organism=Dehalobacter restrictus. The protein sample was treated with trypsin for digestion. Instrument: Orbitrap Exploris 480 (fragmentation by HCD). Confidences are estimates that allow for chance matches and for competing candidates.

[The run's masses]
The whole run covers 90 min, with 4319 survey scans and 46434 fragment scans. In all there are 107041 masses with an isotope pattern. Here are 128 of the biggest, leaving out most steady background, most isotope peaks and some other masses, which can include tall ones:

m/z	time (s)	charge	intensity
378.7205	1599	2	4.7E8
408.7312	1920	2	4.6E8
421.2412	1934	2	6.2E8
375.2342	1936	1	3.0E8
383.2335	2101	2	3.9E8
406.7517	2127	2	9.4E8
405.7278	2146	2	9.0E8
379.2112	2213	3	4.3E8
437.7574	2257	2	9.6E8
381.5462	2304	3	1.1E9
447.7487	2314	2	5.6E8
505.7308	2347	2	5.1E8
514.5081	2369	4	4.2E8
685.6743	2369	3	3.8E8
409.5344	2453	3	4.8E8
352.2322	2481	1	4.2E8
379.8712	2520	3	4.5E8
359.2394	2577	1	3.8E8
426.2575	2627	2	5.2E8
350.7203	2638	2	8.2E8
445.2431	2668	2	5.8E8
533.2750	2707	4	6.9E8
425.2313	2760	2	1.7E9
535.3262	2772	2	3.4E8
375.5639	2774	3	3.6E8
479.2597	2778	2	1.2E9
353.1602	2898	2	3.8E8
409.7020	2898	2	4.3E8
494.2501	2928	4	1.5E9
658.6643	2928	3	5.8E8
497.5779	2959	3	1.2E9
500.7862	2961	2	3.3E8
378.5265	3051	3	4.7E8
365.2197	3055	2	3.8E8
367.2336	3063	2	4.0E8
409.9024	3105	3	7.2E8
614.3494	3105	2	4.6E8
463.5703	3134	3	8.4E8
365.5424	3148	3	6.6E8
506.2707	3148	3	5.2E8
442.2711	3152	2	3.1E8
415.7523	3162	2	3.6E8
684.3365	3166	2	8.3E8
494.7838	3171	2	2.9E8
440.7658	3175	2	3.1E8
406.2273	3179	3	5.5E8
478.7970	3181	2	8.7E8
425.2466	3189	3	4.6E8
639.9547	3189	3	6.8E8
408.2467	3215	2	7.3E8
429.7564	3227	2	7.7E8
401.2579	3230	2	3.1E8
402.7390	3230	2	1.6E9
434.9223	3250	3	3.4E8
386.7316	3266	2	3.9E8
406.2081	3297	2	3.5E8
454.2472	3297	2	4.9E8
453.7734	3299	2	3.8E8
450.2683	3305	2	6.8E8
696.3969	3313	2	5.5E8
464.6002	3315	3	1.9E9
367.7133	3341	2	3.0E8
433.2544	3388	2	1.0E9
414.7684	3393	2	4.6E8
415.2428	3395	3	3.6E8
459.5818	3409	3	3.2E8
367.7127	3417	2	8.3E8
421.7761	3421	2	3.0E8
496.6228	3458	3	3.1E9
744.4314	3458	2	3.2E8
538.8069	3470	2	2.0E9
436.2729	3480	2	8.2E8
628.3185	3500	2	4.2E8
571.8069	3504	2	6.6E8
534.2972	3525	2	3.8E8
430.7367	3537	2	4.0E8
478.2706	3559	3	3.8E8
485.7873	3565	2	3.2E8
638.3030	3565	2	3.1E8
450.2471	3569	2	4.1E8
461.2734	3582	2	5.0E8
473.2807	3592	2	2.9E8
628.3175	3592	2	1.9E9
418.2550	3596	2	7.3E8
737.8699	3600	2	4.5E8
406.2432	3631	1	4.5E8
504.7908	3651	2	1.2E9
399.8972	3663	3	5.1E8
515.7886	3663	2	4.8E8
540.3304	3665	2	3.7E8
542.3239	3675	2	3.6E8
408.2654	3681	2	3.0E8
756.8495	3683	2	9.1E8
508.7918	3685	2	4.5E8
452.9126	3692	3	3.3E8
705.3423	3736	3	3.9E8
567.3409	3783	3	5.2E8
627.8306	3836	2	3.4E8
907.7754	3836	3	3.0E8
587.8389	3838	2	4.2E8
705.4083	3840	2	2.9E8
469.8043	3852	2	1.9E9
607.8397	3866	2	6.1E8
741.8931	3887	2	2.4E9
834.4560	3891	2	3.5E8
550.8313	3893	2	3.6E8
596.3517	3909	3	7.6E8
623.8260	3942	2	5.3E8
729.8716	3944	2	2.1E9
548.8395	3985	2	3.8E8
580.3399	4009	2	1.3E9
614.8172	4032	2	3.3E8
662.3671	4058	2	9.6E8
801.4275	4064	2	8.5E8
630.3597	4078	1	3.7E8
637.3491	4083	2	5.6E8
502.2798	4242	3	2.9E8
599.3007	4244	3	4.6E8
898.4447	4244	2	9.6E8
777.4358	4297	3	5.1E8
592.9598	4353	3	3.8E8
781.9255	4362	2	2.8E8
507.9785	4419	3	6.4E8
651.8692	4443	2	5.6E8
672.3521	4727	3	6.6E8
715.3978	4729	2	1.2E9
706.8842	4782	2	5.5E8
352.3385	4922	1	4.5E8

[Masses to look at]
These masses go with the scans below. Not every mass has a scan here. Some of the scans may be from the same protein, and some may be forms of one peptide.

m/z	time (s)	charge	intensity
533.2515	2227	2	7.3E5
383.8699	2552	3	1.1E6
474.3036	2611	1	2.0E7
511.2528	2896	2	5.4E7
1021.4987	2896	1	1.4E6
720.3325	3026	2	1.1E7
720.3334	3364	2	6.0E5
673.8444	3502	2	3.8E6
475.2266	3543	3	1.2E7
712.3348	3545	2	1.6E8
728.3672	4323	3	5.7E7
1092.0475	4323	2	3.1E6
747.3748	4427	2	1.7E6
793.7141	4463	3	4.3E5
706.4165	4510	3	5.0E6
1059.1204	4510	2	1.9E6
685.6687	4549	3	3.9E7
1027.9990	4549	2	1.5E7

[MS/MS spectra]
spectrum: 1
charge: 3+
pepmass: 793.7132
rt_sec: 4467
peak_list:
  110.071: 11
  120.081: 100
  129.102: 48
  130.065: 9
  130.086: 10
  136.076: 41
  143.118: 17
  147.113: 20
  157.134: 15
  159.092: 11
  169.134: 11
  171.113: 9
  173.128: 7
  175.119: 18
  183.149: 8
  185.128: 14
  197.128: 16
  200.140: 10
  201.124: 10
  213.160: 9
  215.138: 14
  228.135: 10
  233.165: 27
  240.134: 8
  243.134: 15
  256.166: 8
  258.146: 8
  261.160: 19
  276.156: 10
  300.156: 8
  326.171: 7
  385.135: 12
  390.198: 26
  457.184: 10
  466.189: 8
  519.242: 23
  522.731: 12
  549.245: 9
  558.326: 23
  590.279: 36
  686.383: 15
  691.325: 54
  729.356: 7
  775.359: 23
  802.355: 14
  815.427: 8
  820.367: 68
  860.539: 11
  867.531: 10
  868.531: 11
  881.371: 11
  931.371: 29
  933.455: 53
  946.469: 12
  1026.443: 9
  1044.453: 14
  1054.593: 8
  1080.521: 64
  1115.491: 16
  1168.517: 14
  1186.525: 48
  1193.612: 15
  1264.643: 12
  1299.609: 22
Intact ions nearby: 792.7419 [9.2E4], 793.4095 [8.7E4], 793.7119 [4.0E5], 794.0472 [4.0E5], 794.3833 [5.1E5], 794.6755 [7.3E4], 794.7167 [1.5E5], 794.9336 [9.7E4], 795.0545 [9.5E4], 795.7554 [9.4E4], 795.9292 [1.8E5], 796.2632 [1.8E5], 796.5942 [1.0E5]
Explained peaks: no ion series assigned
Candidate peptides: unassigned

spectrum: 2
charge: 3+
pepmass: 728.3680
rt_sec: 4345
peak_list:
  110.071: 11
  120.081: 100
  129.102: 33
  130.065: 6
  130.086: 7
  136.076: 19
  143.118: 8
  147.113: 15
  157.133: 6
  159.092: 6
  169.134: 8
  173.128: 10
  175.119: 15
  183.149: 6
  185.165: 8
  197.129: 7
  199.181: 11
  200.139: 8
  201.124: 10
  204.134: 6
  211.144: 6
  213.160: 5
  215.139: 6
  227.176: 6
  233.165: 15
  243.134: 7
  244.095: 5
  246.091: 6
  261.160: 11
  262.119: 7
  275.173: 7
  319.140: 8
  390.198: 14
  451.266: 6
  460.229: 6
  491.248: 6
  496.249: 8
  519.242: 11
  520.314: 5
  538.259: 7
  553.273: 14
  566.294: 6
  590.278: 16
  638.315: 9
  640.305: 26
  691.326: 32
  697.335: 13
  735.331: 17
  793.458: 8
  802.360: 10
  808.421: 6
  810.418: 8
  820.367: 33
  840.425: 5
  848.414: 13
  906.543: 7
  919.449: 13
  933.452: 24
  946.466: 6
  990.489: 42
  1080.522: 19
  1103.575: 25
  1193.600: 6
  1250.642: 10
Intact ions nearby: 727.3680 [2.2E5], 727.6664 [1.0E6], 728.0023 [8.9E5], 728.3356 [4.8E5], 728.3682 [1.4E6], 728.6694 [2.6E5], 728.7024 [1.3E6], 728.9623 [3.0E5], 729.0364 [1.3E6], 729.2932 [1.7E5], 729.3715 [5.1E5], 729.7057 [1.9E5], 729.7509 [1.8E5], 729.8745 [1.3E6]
Explained peaks: 120.08 imm. F, 129.10 y1-H2O, 130.09 y1-NH3, 136.08 imm. Y, 147.11 y1, 215.14 internal LE-CO, 233.17 internal IF-CO, 243.13 internal LE, 244.10 internal EN, 261.16 internal IF, 390.20 y3, 460.23 b8++, 491.25 internal FLET, 519.24 y4, 590.28 y5, 691.33 y6, 735.33 b6, 802.36 y7-H2O, 820.37 y7, 848.41 b7, 919.45 b8, 933.45 y8, 990.49 b9, 1080.52 y9, 1103.58 b10, 1193.60 y10, 1250.64 b11
Candidate peptides:
  KEGYEQIAAIFLETAENEK	0.99

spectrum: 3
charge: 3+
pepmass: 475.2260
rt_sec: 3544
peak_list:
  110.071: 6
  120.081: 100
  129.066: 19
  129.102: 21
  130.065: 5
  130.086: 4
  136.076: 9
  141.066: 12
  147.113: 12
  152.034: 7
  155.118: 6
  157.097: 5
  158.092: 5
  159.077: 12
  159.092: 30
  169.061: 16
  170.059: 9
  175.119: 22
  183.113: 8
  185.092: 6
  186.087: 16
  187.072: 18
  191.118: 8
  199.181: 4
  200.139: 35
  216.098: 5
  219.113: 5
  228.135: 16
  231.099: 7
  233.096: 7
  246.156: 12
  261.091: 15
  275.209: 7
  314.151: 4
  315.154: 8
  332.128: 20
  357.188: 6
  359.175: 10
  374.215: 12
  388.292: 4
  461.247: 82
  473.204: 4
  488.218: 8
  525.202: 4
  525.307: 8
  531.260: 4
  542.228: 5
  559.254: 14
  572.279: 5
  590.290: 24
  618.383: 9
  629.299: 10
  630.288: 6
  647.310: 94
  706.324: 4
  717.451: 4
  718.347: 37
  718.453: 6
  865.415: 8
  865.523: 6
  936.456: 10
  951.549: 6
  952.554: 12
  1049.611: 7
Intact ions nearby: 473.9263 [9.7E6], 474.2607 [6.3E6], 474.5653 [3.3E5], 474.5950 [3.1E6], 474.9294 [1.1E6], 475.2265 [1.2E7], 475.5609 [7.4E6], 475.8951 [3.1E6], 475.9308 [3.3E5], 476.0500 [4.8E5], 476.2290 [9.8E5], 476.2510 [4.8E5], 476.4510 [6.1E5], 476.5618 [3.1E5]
Explained peaks: 120.08 imm. F, 129.07 internal AG, 158.09 y1-NH3, 159.08 internal GE-CO, 169.06 internal GE-H2O, 175.12 y1, 187.07 internal GE, 191.12 internal AF-CO, 200.14 a2, 216.10 internal SQ, 219.11 internal AF, 228.14 b2, 233.10 internal ME-CO, 246.16 y2, 261.09 internal ME, 315.15 y6-H2O++, 332.13 internal MEA, 357.19 y3-NH3, 359.18 b3, 374.22 y3, 461.25 y4, 488.22 b4, 531.26 a5, 542.23 b5-NH3, 559.25 b5, 572.28 y5-H2O, 590.29 y5, 629.30 y6-H2O, 630.29 y6-NH3, 647.31 y6, 706.32 b6, 718.35 y7, 865.42 y8, 936.46 y9
Candidate peptides:
  NLMEAFAGESQAR	0.99
Likely interfering peptide: GQWPSFVTEIKK, 3+, precursor 473.93. Ions: 147.11 y1, 186.09 b2, 275.21 y2, 388.29 y3, 618.38 y5, 717.45 y6, 951.55 y8

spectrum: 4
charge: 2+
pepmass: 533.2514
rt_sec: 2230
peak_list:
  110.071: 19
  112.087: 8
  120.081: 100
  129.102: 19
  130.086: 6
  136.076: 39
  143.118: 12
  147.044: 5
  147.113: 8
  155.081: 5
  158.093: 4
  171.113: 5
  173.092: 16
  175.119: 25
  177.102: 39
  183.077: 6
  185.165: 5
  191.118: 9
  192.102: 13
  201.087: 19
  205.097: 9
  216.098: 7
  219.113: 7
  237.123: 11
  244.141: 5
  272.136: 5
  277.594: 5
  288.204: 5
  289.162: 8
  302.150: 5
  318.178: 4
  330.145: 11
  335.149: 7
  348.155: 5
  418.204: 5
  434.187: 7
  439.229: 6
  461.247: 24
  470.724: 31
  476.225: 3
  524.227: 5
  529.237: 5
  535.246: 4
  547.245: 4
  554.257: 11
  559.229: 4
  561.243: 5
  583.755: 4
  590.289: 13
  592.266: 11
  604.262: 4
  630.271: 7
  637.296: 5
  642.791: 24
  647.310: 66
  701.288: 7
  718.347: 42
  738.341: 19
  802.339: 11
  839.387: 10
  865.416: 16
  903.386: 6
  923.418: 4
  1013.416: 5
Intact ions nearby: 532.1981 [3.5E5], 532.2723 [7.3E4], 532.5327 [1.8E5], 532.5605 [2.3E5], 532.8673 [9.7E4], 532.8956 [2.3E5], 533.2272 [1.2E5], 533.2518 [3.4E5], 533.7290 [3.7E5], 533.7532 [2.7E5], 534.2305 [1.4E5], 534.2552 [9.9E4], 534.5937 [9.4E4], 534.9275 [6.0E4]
Relative to scan 3, this peptide measures about 358.17 Da lighter. The peaks in common include that scan's y1, y4, y5, y6, y7 and y8. Moved by the same mass: that scan's b5 to 201.09 (b2 here), b6 to 348.16 (b3 here).
Explained peaks: 112.09 imm. R-NH3, 120.08 imm. F, 158.09 y1-NH3, 173.09 a2, 175.12 y1, 183.08 b2-H2O, 191.12 internal AF-CO, 201.09 b2, 216.10 internal SQ, 219.11 internal AF, 330.15 b3-H2O, 348.16 b3, 461.25 y4, 590.29 y5, 647.31 y6, 718.35 y7, 802.34 b8-H2O, 865.42 y8
Candidate peptides:
  EAFAGESQAR	0.99

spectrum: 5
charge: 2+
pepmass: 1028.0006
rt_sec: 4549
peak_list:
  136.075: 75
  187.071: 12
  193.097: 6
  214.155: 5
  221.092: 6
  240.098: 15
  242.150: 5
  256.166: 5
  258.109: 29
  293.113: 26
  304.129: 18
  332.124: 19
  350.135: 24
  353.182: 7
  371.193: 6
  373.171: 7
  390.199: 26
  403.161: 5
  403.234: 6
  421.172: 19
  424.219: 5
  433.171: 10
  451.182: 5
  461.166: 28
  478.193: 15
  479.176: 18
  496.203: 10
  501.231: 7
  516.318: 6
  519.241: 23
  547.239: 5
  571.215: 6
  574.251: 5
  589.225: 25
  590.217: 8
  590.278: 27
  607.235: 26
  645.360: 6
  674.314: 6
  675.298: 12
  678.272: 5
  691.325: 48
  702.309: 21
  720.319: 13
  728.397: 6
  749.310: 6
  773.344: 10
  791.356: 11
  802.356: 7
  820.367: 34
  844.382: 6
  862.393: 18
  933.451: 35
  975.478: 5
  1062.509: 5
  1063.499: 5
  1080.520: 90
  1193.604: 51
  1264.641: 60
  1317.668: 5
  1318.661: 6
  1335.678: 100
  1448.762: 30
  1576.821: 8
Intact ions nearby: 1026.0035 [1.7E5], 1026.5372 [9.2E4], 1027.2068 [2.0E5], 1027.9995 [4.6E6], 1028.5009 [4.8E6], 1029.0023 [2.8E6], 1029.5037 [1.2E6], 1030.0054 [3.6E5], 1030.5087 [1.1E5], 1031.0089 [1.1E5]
Relative to scan 2, this peptide measures about 128.10 Da lighter. Shared peaks include that scan's y3, y4, y5, y6, y7, y8, y9 and y10. Moved by the same mass: scan 2's b6 to 607.24 (b5 here), b7 to 720.32 (b6 here), b8 to 791.36 (b7 here), b9 to 862.39 (b8 here), b10 to 975.48 (b9 here).
Explained peaks: 136.08 imm. Y, 187.07 b2, 193.10 internal GY-CO, 214.16 internal QI-CO, 221.09 internal GY, 240.10 internal EQ-H2O, 242.15 internal QI, 256.17 internal IAA, 258.11 internal EQ, 293.11 internal YE, 332.12 b3-H2O, 350.14 b3, 353.18 internal EQI-H2O, 371.19 internal EQI, 373.17 y3-NH3, 390.20 y3, 403.16 internal YEQ-H2O, 403.23 internal AAIF, 421.17 internal YEQ, 451.18 a4, 461.17 b4-H2O, 478.19 internal GYEQ, 479.18 b4, 501.23 y4-H2O, 519.24 y4, 589.23 b5-H2O, 590.28 y5, 607.24 b5, 691.33 y6, 702.31 b6-H2O, 720.32 b6, 773.34 b7-H2O, 791.36 b7, 802.36 y7-H2O, 820.37 y7, 844.38 b8-H2O, 862.39 b8, 933.45 y8, 975.48 b9, 1062.51 y9-H2O, 1063.50 y9-NH3, 1080.52 y9, 1193.60 y10, 1264.64 y11, 1317.67 y12-H2O, 1318.66 y12-NH3, 1335.68 y12, 1448.76 y13, 1576.82 y14
Candidate peptides:
  EGYEQIAAIFLETAENEK	0.99

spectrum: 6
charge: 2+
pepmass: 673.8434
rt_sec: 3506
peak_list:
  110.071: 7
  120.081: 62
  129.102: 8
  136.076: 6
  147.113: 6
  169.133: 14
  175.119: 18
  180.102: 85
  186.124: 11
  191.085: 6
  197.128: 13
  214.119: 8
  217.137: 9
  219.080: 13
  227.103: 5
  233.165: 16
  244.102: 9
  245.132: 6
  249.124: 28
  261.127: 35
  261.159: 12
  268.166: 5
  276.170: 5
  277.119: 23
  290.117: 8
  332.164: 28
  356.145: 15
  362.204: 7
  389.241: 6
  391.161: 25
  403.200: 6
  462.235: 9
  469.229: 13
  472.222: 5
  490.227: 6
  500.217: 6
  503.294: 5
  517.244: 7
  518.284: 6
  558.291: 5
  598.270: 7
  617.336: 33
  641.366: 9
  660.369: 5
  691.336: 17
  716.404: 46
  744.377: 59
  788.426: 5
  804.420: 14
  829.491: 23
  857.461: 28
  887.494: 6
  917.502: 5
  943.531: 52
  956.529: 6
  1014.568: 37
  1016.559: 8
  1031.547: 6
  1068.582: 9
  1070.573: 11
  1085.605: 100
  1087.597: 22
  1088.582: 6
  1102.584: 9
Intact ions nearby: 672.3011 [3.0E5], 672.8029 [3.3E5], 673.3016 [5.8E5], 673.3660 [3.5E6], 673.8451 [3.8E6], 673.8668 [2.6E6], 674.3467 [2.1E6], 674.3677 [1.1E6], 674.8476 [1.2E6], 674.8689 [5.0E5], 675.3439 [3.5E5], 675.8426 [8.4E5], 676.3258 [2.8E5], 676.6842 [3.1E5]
Explained peaks: 120.08 imm. F, 129.10 y1-H2O, 147.11 y1, 249.12 a2, 277.12 b2, 356.15 internal PEE, 389.24 y3, 391.16 b3, 462.24 a4, 469.23 internal LPEE, 472.22 b4-H2O, 490.23 b4, 518.28 y4, 598.27 internal PEEIE, 744.38 y6, 857.46 y7, 956.53 y8, 1070.57 y9
Candidate peptides:
  FENVLPEEIEK	0.99
Likely interfering peptide: IM(ox)AANLVNNLTR, 2+, precursor 673.37. Ions: 175.12 y1, 261.13 b2, 332.16 b3, 403.20 b4, 503.29 y4, 517.24 b5, 617.34 y5, 716.40 y6, 829.49 y7, 943.53 y8, 1014.57 y9, 1085.61 y10

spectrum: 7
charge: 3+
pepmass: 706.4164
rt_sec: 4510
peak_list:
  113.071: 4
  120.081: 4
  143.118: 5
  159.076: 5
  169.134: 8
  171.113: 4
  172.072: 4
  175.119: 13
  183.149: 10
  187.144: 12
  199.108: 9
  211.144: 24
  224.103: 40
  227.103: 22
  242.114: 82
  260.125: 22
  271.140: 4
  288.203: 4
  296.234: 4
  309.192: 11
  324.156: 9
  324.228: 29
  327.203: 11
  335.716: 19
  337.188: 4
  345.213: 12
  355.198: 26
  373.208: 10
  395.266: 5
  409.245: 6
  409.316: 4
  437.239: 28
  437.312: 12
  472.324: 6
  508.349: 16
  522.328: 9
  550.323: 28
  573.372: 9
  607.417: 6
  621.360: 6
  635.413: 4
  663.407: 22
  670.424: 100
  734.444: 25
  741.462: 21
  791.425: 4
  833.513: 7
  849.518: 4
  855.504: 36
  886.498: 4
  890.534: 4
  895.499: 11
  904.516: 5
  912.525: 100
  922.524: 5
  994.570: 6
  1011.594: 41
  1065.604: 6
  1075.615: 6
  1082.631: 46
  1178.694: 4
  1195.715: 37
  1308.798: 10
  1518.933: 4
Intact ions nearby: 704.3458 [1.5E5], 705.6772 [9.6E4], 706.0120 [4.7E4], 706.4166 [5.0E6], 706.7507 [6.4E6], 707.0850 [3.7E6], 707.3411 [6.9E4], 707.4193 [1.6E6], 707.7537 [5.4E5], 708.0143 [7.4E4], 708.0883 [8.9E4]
Explained peaks: 143.12 internal AV-CO, 159.08 b2, 171.11 internal AV, 172.07 internal GN, 175.12 y1, 183.15 internal IP-CO, 199.11 internal PT, 211.14 internal IP, 227.10 internal PE, 242.11 b3-H2O, 260.13 b3, 271.14 internal VGN, 288.20 y2, 324.16 internal PEP, 324.23 internal PLI, 327.20 y6-NH3++, 335.72 y6++, 345.21 a4, 355.20 b4-H2O, 373.21 b4, 437.24 internal IPEP, 437.31 internal PLII, 472.32 y4, 508.35 internal PLIIA, 550.32 internal PEPLI, 573.37 y5, 607.42 internal PLIIAV, 663.41 internal PEPLII, 670.42 y6, 741.46 y7, 791.43 b8-H2O, 855.50 y8, 895.50 y9-NH3, 904.52 b9-H2O, 912.53 y9, 922.52 b9, 994.57 y10-NH3, 1011.59 y10, 1065.60 y11-NH3, 1082.63 y11, 1178.69 y12-NH3, 1195.72 y12, 1308.80 y13, 1518.93 y15
Candidate peptides:
  ASTIPEPLIIAVGNAPTALIR	0.99

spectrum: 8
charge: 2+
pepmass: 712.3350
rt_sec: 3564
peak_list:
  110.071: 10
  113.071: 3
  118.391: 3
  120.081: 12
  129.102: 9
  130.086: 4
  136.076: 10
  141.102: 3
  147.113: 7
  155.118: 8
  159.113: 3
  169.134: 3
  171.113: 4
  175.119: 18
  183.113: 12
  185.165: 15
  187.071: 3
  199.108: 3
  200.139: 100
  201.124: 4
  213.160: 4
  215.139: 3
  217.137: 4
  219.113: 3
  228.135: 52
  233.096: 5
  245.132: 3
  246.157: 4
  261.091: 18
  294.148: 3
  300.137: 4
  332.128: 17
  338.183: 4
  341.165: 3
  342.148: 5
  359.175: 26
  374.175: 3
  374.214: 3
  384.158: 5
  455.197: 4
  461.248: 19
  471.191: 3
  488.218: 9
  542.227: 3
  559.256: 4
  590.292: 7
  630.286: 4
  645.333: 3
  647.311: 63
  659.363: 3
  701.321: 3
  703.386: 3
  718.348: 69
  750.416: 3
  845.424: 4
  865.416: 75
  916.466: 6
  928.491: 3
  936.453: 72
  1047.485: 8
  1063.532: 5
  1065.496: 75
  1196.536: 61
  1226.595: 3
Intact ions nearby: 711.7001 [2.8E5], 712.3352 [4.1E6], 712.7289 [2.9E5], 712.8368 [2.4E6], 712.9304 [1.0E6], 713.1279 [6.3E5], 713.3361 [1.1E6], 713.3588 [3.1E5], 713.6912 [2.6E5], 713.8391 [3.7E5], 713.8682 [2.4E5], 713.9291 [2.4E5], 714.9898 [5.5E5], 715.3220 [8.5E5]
The same neutral mass as scan 3, in a different charge state and at about the same time. The peaks in common include scan 3's y2, y3, y4, y5, y6, y7, y8 and y9.
Explained peaks: 120.08 imm. F, 175.12 y1, 187.07 internal GE, 200.14 a2, 217.14 internal LM-CO, 219.11 internal AF, 228.14 b2, 233.10 internal ME-CO, 245.13 internal LM, 246.16 y2, 261.09 internal ME, 332.13 internal MEA, 341.17 b3-H2O, 342.15 b3-NH3, 359.18 b3, 374.18 internal LME, 374.21 y3, 461.25 y4, 471.19 b4-NH3, 488.22 b4, 542.23 b5-NH3, 559.26 b5, 590.29 y5, 630.29 y6-NH3, 647.31 y6, 701.32 y7-NH3, 718.35 y7, 865.42 y8, 936.45 y9, 1047.49 y10-H2O, 1065.50 y10, 1196.54 y11
Candidate peptides:
  NLMEAFAGESQAR	0.99

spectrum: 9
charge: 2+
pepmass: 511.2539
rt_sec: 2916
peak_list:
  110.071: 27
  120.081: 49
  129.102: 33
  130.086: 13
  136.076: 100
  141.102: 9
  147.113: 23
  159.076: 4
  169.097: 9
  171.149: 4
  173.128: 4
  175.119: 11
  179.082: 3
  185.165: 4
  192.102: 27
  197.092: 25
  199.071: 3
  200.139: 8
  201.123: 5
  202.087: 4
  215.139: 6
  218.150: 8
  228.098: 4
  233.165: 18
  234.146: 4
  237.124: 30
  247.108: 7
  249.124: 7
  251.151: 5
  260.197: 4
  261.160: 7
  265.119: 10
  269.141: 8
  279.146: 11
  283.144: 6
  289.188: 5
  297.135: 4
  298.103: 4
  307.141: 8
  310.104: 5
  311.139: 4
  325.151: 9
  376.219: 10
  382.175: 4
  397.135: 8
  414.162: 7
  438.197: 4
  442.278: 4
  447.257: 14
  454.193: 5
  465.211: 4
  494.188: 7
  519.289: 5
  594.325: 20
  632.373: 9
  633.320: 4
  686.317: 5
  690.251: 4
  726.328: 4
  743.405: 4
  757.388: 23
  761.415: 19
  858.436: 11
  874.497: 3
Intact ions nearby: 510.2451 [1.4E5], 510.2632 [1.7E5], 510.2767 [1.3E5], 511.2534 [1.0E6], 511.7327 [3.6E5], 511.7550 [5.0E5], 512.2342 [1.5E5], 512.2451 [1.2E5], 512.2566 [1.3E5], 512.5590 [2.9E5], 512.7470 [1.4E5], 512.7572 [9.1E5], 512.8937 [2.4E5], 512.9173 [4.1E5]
Explained peaks: 120.08 imm. F, 129.10 y1-H2O, 130.09 y1-NH3, 136.08 imm. Y, 147.11 y1, 159.08 internal AS, 200.14 y2-H2O, 201.12 y2-NH3, 218.15 y2, 237.12 a2, 247.11 b2-H2O, 265.12 b2, 283.14 internal YF-CO, 289.19 y3, 311.14 internal YF, 376.22 y4, 382.18 internal YFA, 447.26 y5, 594.33 y6, 757.39 y7, 858.44 y8
Candidate peptides:
  YTYFASAAK	0.99

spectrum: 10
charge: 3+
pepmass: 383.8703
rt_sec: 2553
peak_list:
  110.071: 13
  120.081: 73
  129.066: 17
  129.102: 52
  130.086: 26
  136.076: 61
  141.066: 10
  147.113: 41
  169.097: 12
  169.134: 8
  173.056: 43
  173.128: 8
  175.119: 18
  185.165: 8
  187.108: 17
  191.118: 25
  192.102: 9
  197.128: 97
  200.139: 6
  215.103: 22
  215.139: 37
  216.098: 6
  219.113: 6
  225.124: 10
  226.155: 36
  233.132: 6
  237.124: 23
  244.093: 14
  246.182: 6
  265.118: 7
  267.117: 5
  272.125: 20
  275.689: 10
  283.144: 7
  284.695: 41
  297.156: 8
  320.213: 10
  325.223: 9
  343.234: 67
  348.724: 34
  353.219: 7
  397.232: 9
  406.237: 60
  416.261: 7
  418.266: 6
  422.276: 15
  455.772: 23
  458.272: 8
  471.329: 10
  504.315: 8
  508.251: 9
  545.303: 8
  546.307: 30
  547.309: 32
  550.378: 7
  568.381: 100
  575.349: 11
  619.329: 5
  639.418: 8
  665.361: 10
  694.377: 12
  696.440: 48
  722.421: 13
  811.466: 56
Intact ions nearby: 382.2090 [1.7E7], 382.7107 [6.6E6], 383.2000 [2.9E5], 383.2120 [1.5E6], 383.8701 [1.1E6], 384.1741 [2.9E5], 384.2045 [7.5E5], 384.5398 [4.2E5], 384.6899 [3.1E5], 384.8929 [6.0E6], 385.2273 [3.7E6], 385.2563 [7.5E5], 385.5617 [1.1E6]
Compared with scan 9, this peptide measures about 128.10 Da heavier. Shared peaks include that scan's b2 and y1. Moved by the same mass: that scan's y4 to 504.32 (y5 here), y5 to 575.35 (y6 here), y6 to 722.42 (y7 here).
Explained peaks: 120.08 imm. F, 129.10 y1-H2O, 130.09 y1-NH3, 136.08 imm. Y, 147.11 y1, 237.12 a2, 265.12 b2, 504.32 y5, 575.35 y6, 722.42 y7
Candidate peptides:
  YTYFASAAKK	0.75
  other	0.25

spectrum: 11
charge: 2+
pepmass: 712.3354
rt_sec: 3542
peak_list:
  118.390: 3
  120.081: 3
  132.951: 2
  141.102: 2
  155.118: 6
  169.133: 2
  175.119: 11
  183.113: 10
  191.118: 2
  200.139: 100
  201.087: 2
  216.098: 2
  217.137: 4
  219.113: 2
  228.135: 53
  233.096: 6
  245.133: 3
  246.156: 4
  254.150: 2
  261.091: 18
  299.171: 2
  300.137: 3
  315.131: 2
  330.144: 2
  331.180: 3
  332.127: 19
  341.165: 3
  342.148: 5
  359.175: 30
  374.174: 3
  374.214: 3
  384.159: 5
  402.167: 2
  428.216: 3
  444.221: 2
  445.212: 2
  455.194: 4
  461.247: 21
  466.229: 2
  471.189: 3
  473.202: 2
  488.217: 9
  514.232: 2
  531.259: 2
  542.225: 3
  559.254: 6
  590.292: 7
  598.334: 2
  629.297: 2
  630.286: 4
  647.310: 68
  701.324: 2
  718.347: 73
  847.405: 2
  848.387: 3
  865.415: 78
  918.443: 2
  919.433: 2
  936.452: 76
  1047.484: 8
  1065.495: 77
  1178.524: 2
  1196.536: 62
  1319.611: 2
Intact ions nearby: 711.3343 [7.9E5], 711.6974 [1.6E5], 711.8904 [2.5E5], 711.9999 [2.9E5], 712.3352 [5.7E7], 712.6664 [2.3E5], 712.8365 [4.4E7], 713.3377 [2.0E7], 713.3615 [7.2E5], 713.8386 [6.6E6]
The same neutral mass as scan 3, in a different charge state and at about the same time. The peaks in common include scan 3's y2, y3, y4, y5, y6, y7, y8 and y9.
Explained peaks: 120.08 imm. F, 175.12 y1, 191.12 internal AF-CO, 200.14 a2, 201.09 internal EA, 216.10 internal SQ, 217.14 internal LM-CO, 219.11 internal AF, 228.14 b2, 233.10 internal ME-CO, 245.13 internal LM, 246.16 y2, 261.09 internal ME, 331.18 a3, 332.13 internal MEA, 341.17 b3-H2O, 342.15 b3-NH3, 359.18 b3, 374.17 internal LME, 374.21 y3, 444.22 y4-NH3, 445.21 internal LMEA, 461.25 y4, 471.19 b4-NH3, 488.22 b4, 531.26 a5, 542.23 b5-NH3, 559.25 b5, 590.29 y5, 629.30 y6-H2O, 630.29 y6-NH3, 647.31 y6, 701.32 y7-NH3, 718.35 y7, 847.41 y8-H2O, 848.39 y8-NH3, 865.42 y8, 918.44 y9-H2O, 919.43 y9-NH3, 936.45 y9, 1047.48 y10-H2O, 1065.50 y10, 1178.52 b11, 1196.54 y11
Candidate peptides:
  NLMEAFAGESQAR	0.99

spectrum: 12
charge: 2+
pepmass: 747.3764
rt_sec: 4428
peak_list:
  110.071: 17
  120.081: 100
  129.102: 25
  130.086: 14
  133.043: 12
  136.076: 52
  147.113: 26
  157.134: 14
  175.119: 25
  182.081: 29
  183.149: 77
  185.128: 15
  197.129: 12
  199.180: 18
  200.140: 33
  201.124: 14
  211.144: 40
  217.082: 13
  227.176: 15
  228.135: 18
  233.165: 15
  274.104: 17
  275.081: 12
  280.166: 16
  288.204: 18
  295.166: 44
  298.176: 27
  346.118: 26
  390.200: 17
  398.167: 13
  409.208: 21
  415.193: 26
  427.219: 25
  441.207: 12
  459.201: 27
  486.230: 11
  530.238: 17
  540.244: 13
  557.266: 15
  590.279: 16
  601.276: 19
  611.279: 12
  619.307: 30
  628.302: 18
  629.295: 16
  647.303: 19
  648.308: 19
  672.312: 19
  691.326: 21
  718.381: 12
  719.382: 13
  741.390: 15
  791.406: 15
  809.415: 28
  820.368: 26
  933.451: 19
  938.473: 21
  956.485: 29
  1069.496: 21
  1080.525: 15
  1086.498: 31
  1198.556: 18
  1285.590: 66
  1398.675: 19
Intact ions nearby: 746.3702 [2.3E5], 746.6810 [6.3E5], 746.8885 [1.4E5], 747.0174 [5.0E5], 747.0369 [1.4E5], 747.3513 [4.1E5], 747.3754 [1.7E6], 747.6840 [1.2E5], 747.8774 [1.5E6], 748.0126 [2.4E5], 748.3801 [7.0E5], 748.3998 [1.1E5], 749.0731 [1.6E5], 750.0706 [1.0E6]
Explained peaks: 133.04 imm. C(cam), 136.08 imm. Y, 182.08 y1, 295.17 y2, 398.17 b5-NH3, 415.19 b5, 486.23 b6, 540.24 b7-NH3, 557.27 b7, 611.28 b8-NH3, 628.30 b8, 741.39 b9, 1086.50 b12
Candidate peptides:
  GGSNVAAAIC(cam)NALLY	0.99

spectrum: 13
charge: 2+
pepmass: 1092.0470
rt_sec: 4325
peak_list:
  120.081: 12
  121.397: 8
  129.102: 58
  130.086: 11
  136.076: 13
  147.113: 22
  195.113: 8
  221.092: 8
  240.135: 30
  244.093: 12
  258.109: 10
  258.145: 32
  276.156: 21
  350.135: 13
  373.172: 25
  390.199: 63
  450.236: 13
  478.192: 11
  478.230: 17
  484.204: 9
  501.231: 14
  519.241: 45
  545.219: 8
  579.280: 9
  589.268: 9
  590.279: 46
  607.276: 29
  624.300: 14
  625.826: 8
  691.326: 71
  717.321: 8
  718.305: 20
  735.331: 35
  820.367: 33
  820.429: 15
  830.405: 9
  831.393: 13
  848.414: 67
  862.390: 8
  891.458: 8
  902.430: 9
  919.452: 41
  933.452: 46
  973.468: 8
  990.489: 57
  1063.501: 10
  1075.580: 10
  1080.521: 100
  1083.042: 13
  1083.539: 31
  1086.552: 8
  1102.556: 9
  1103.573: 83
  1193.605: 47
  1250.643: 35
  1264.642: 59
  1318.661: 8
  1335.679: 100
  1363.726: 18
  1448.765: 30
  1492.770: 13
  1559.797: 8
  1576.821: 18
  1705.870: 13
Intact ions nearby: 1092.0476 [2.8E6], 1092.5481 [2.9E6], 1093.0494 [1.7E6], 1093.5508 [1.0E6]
Same neutral mass as scan 2, in a different charge state and at about the same time. The peaks in common include scan 2's y3, y4, y5, y6, y7, y8, y9 and y10.
Explained peaks: 120.08 imm. F, 129.10 y1-H2O, 130.09 y1-NH3, 136.08 imm. Y, 147.11 y1, 221.09 internal GY, 240.14 b2-H2O, 244.09 internal EN, 258.11 internal EQ, 258.15 b2, 276.16 y2, 350.14 internal EGY, 373.17 y3-NH3, 390.20 y3, 450.24 a4, 478.19 internal GYEQ, 478.23 b4, 501.23 y4-H2O, 519.24 y4, 579.28 a5, 590.28 y5, 607.28 b5, 625.83 b11++, 691.33 y6, 717.32 b6-H2O, 718.31 b6-NH3, 735.33 b6, 820.37 y7, 830.41 b7-H2O, 831.39 b7-NH3, 848.41 b7, 891.46 a8, 902.43 b8-NH3, 919.45 b8, 933.45 y8, 973.47 b9-NH3, 990.49 b9, 1063.50 y9-NH3, 1075.58 a10, 1080.52 y9, 1083.04 precursor-H2O++, 1083.54 precursor-NH3++, 1086.55 b10-NH3, 1103.57 b10, 1193.61 y10, 1250.64 b11, 1264.64 y11, 1318.66 y12-NH3, 1335.68 y12, 1363.73 b12, 1448.77 y13, 1492.77 b13, 1559.80 y14-NH3, 1576.82 y14, 1705.87 y15
Candidate peptides:
  KEGYEQIAAIFLETAENEK	0.99

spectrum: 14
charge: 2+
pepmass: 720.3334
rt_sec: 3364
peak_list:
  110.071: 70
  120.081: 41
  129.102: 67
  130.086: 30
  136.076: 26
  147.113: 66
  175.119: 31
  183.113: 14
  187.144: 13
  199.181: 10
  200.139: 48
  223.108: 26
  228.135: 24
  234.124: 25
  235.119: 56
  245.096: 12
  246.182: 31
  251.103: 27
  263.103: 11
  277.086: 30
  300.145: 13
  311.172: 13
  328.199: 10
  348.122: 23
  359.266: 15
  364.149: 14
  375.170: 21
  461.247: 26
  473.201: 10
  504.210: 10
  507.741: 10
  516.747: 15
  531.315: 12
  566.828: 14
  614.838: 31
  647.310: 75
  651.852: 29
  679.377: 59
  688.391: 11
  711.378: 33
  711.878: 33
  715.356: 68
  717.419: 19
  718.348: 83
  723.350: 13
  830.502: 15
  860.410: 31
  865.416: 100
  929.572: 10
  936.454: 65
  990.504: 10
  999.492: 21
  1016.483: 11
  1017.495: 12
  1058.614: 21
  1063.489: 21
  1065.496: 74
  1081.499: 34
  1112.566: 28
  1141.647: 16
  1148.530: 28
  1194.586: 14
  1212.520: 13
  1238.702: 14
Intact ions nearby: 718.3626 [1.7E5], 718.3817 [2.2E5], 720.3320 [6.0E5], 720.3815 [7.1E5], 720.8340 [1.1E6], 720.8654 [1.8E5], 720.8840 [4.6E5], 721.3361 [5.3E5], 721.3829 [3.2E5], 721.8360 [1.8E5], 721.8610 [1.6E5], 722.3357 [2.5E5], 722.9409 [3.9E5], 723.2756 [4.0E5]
Compared with scan 11, this peptide measures about 16.00 Da heavier. Recurring here: scan 11's b2, y1, y4, y6, y7, y8, y9 and y10. Moved by the same mass: scan 11's b3 to 375.17, b4 to 504.21, y11 to 1212.52.
Explained peaks: 120.08 imm. F, 175.12 y1, 200.14 a2, 228.14 b2, 311.17 b3-CH4SO, 348.12 internal M(ox)EA, 375.17 b3, 461.25 y4, 504.21 b4, 647.31 y6, 718.35 y7, 865.42 y8, 936.45 y9, 1065.50 y10, 1148.53 y11-CH4SO, 1212.52 y11
Candidate peptides:
  NLM(ox)EAFAGESQAR	0.99

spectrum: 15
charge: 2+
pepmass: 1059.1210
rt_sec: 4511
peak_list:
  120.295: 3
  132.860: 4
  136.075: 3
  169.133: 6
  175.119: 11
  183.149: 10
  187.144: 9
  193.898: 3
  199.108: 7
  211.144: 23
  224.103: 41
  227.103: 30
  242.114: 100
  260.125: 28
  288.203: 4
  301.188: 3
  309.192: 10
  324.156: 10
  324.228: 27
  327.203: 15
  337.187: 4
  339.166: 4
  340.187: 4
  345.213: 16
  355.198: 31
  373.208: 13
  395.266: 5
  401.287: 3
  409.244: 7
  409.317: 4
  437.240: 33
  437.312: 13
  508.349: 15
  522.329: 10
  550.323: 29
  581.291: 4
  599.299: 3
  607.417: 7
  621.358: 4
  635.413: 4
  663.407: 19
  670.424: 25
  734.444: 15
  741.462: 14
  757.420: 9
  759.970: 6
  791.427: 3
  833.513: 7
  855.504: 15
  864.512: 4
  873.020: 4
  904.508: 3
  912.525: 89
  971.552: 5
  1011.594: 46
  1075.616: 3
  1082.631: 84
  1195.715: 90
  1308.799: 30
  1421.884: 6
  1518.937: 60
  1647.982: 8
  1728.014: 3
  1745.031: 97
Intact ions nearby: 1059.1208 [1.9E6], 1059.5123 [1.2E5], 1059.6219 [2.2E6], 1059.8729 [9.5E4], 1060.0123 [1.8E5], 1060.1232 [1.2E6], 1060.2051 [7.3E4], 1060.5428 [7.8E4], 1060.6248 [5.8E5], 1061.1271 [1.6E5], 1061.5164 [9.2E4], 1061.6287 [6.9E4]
Same neutral mass as scan 7, at another charge and at about the same time. Shared peaks include that scan's y7, y8, y9, y10, y11, y12, y13 and y15.
Explained peaks: 175.12 y1, 183.15 internal IP-CO, 199.11 internal PT, 211.14 internal IP, 227.10 internal PE, 242.11 b3-H2O, 260.13 b3, 288.20 y2, 324.16 internal PEP, 324.23 internal PLI, 340.19 internal IPE, 345.21 a4, 355.20 b4-H2O, 373.21 b4, 401.29 y3, 437.24 internal IPEP, 437.31 internal PLII, 508.35 internal PLIIA, 550.32 internal PEPLI, 581.29 b6-H2O, 599.30 b6, 607.42 internal PLIIAV, 663.41 internal PEPLII, 670.42 y6, 741.46 y7, 759.97 y15++, 791.43 b8-H2O, 855.50 y8, 864.51 y17-NH3++, 873.02 y17++, 904.51 b9-H2O, 912.53 y9, 1011.59 y10, 1082.63 y11, 1195.72 y12, 1308.80 y13, 1421.88 y14, 1518.94 y15, 1647.98 y16, 1728.01 y17-NH3, 1745.03 y17
Candidate peptides:
  ASTIPEPLIIAVGNAPTALIR	0.99

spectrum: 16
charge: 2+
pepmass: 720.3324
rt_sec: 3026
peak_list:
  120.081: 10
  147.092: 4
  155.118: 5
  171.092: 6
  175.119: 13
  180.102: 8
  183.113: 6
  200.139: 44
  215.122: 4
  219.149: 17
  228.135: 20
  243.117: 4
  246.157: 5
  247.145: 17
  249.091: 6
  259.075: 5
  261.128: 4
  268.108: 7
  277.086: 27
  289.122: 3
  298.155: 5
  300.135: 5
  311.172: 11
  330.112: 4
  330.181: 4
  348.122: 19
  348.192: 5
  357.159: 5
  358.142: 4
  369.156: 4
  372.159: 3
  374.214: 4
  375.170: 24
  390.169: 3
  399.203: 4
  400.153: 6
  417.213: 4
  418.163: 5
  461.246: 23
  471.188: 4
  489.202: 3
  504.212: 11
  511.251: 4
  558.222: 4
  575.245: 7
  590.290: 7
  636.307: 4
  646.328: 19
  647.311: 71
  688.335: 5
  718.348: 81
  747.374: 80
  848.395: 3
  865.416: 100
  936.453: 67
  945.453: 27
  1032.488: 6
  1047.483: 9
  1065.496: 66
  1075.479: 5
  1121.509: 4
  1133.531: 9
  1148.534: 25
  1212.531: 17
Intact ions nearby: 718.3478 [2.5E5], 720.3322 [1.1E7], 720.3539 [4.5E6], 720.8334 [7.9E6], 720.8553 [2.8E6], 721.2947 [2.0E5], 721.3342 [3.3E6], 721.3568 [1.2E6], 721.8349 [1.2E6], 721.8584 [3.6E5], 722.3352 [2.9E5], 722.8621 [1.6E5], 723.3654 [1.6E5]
Same precursor as scan 14, but 6 min earlier. Shared peaks include scan 14's y1, y4, y6, y7, y8, y9, y10 and y11.
Explained peaks: 120.08 imm. F, 175.12 y1, 200.14 a2, 228.14 b2, 246.16 y2, 249.09 internal M(ox)E-CO, 259.08 internal M(ox)E-H2O, 261.13 internal LM(ox), 277.09 internal M(ox)E, 311.17 b3-CH4SO, 330.11 internal M(ox)EA-H2O, 348.12 internal M(ox)EA, 357.16 b3-H2O, 358.14 b3-NH3, 372.16 internal LM(ox)E-H2O, 374.21 y3, 375.17 b3, 390.17 internal LM(ox)E, 461.25 y4, 504.21 b4, 511.25 b5-CH4SO, 558.22 b5-NH3, 575.25 b5, 590.29 y5, 647.31 y6, 688.34 precursor-CH4SO++, 718.35 y7, 848.40 y8-NH3, 865.42 y8, 936.45 y9, 1047.48 y10-H2O, 1065.50 y10, 1148.53 y11-CH4SO, 1212.53 y11
Candidate peptides:
  NLM(ox)EAFAGESQAR	0.99

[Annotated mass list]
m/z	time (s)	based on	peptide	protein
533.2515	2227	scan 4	EAFAGESQAR	Rubrerythrin family protein (A0A857DHP0)
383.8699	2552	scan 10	YTYFASAAKK (uncertain)	Rubrerythrin family protein (A0A857DHP0), if the peptide is right
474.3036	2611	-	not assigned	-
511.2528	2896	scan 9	YTYFASAAK	Rubrerythrin family protein (A0A857DHP0)
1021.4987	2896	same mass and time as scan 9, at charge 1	YTYFASAAK	Rubrerythrin family protein (A0A857DHP0)
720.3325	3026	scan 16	NLM(ox)EAFAGESQAR	Rubrerythrin family protein (A0A857DHP0)
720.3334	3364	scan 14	NLM(ox)EAFAGESQAR	Rubrerythrin family protein (A0A857DHP0)
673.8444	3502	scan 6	FENVLPEEIEK	cbiC
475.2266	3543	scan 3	NLMEAFAGESQAR	Rubrerythrin family protein (A0A857DHP0)
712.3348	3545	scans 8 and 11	NLMEAFAGESQAR	Rubrerythrin family protein (A0A857DHP0)
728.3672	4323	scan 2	KEGYEQIAAIFLETAENEK	Rubrerythrin family protein (A0A857DHP0)
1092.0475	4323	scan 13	KEGYEQIAAIFLETAENEK	Rubrerythrin family protein (A0A857DHP0)
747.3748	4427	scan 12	GGSNVAAAIC(cam)NALLY	cbiC
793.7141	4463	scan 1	not assigned	-
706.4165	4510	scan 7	ASTIPEPLIIAVGNAPTALIR	cbiC
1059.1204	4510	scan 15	ASTIPEPLIIAVGNAPTALIR	cbiC
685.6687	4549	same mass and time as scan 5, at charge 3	EGYEQIAAIFLETAENEK	Rubrerythrin family protein (A0A857DHP0)
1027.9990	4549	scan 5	EGYEQIAAIFLETAENEK	Rubrerythrin family protein (A0A857DHP0)

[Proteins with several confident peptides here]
- Scans 2, 3, 4, 5, 8, 9, 11, 13, 14 and 16: 5 peptides of Rubrerythrin family protein (GQ588_04790, A0A857DHP0). These scans cover residues 12-24 and 27-54 of its 178 residues. Scan 10 may belong here too.
- Scans 6, 7, 12 and 15: 3 peptides of Precorrin-8X methylmutase (cbiC, A0A857DLU0). These scans cover residues 5-15, 125-145 and 192-206 of its 208 residues.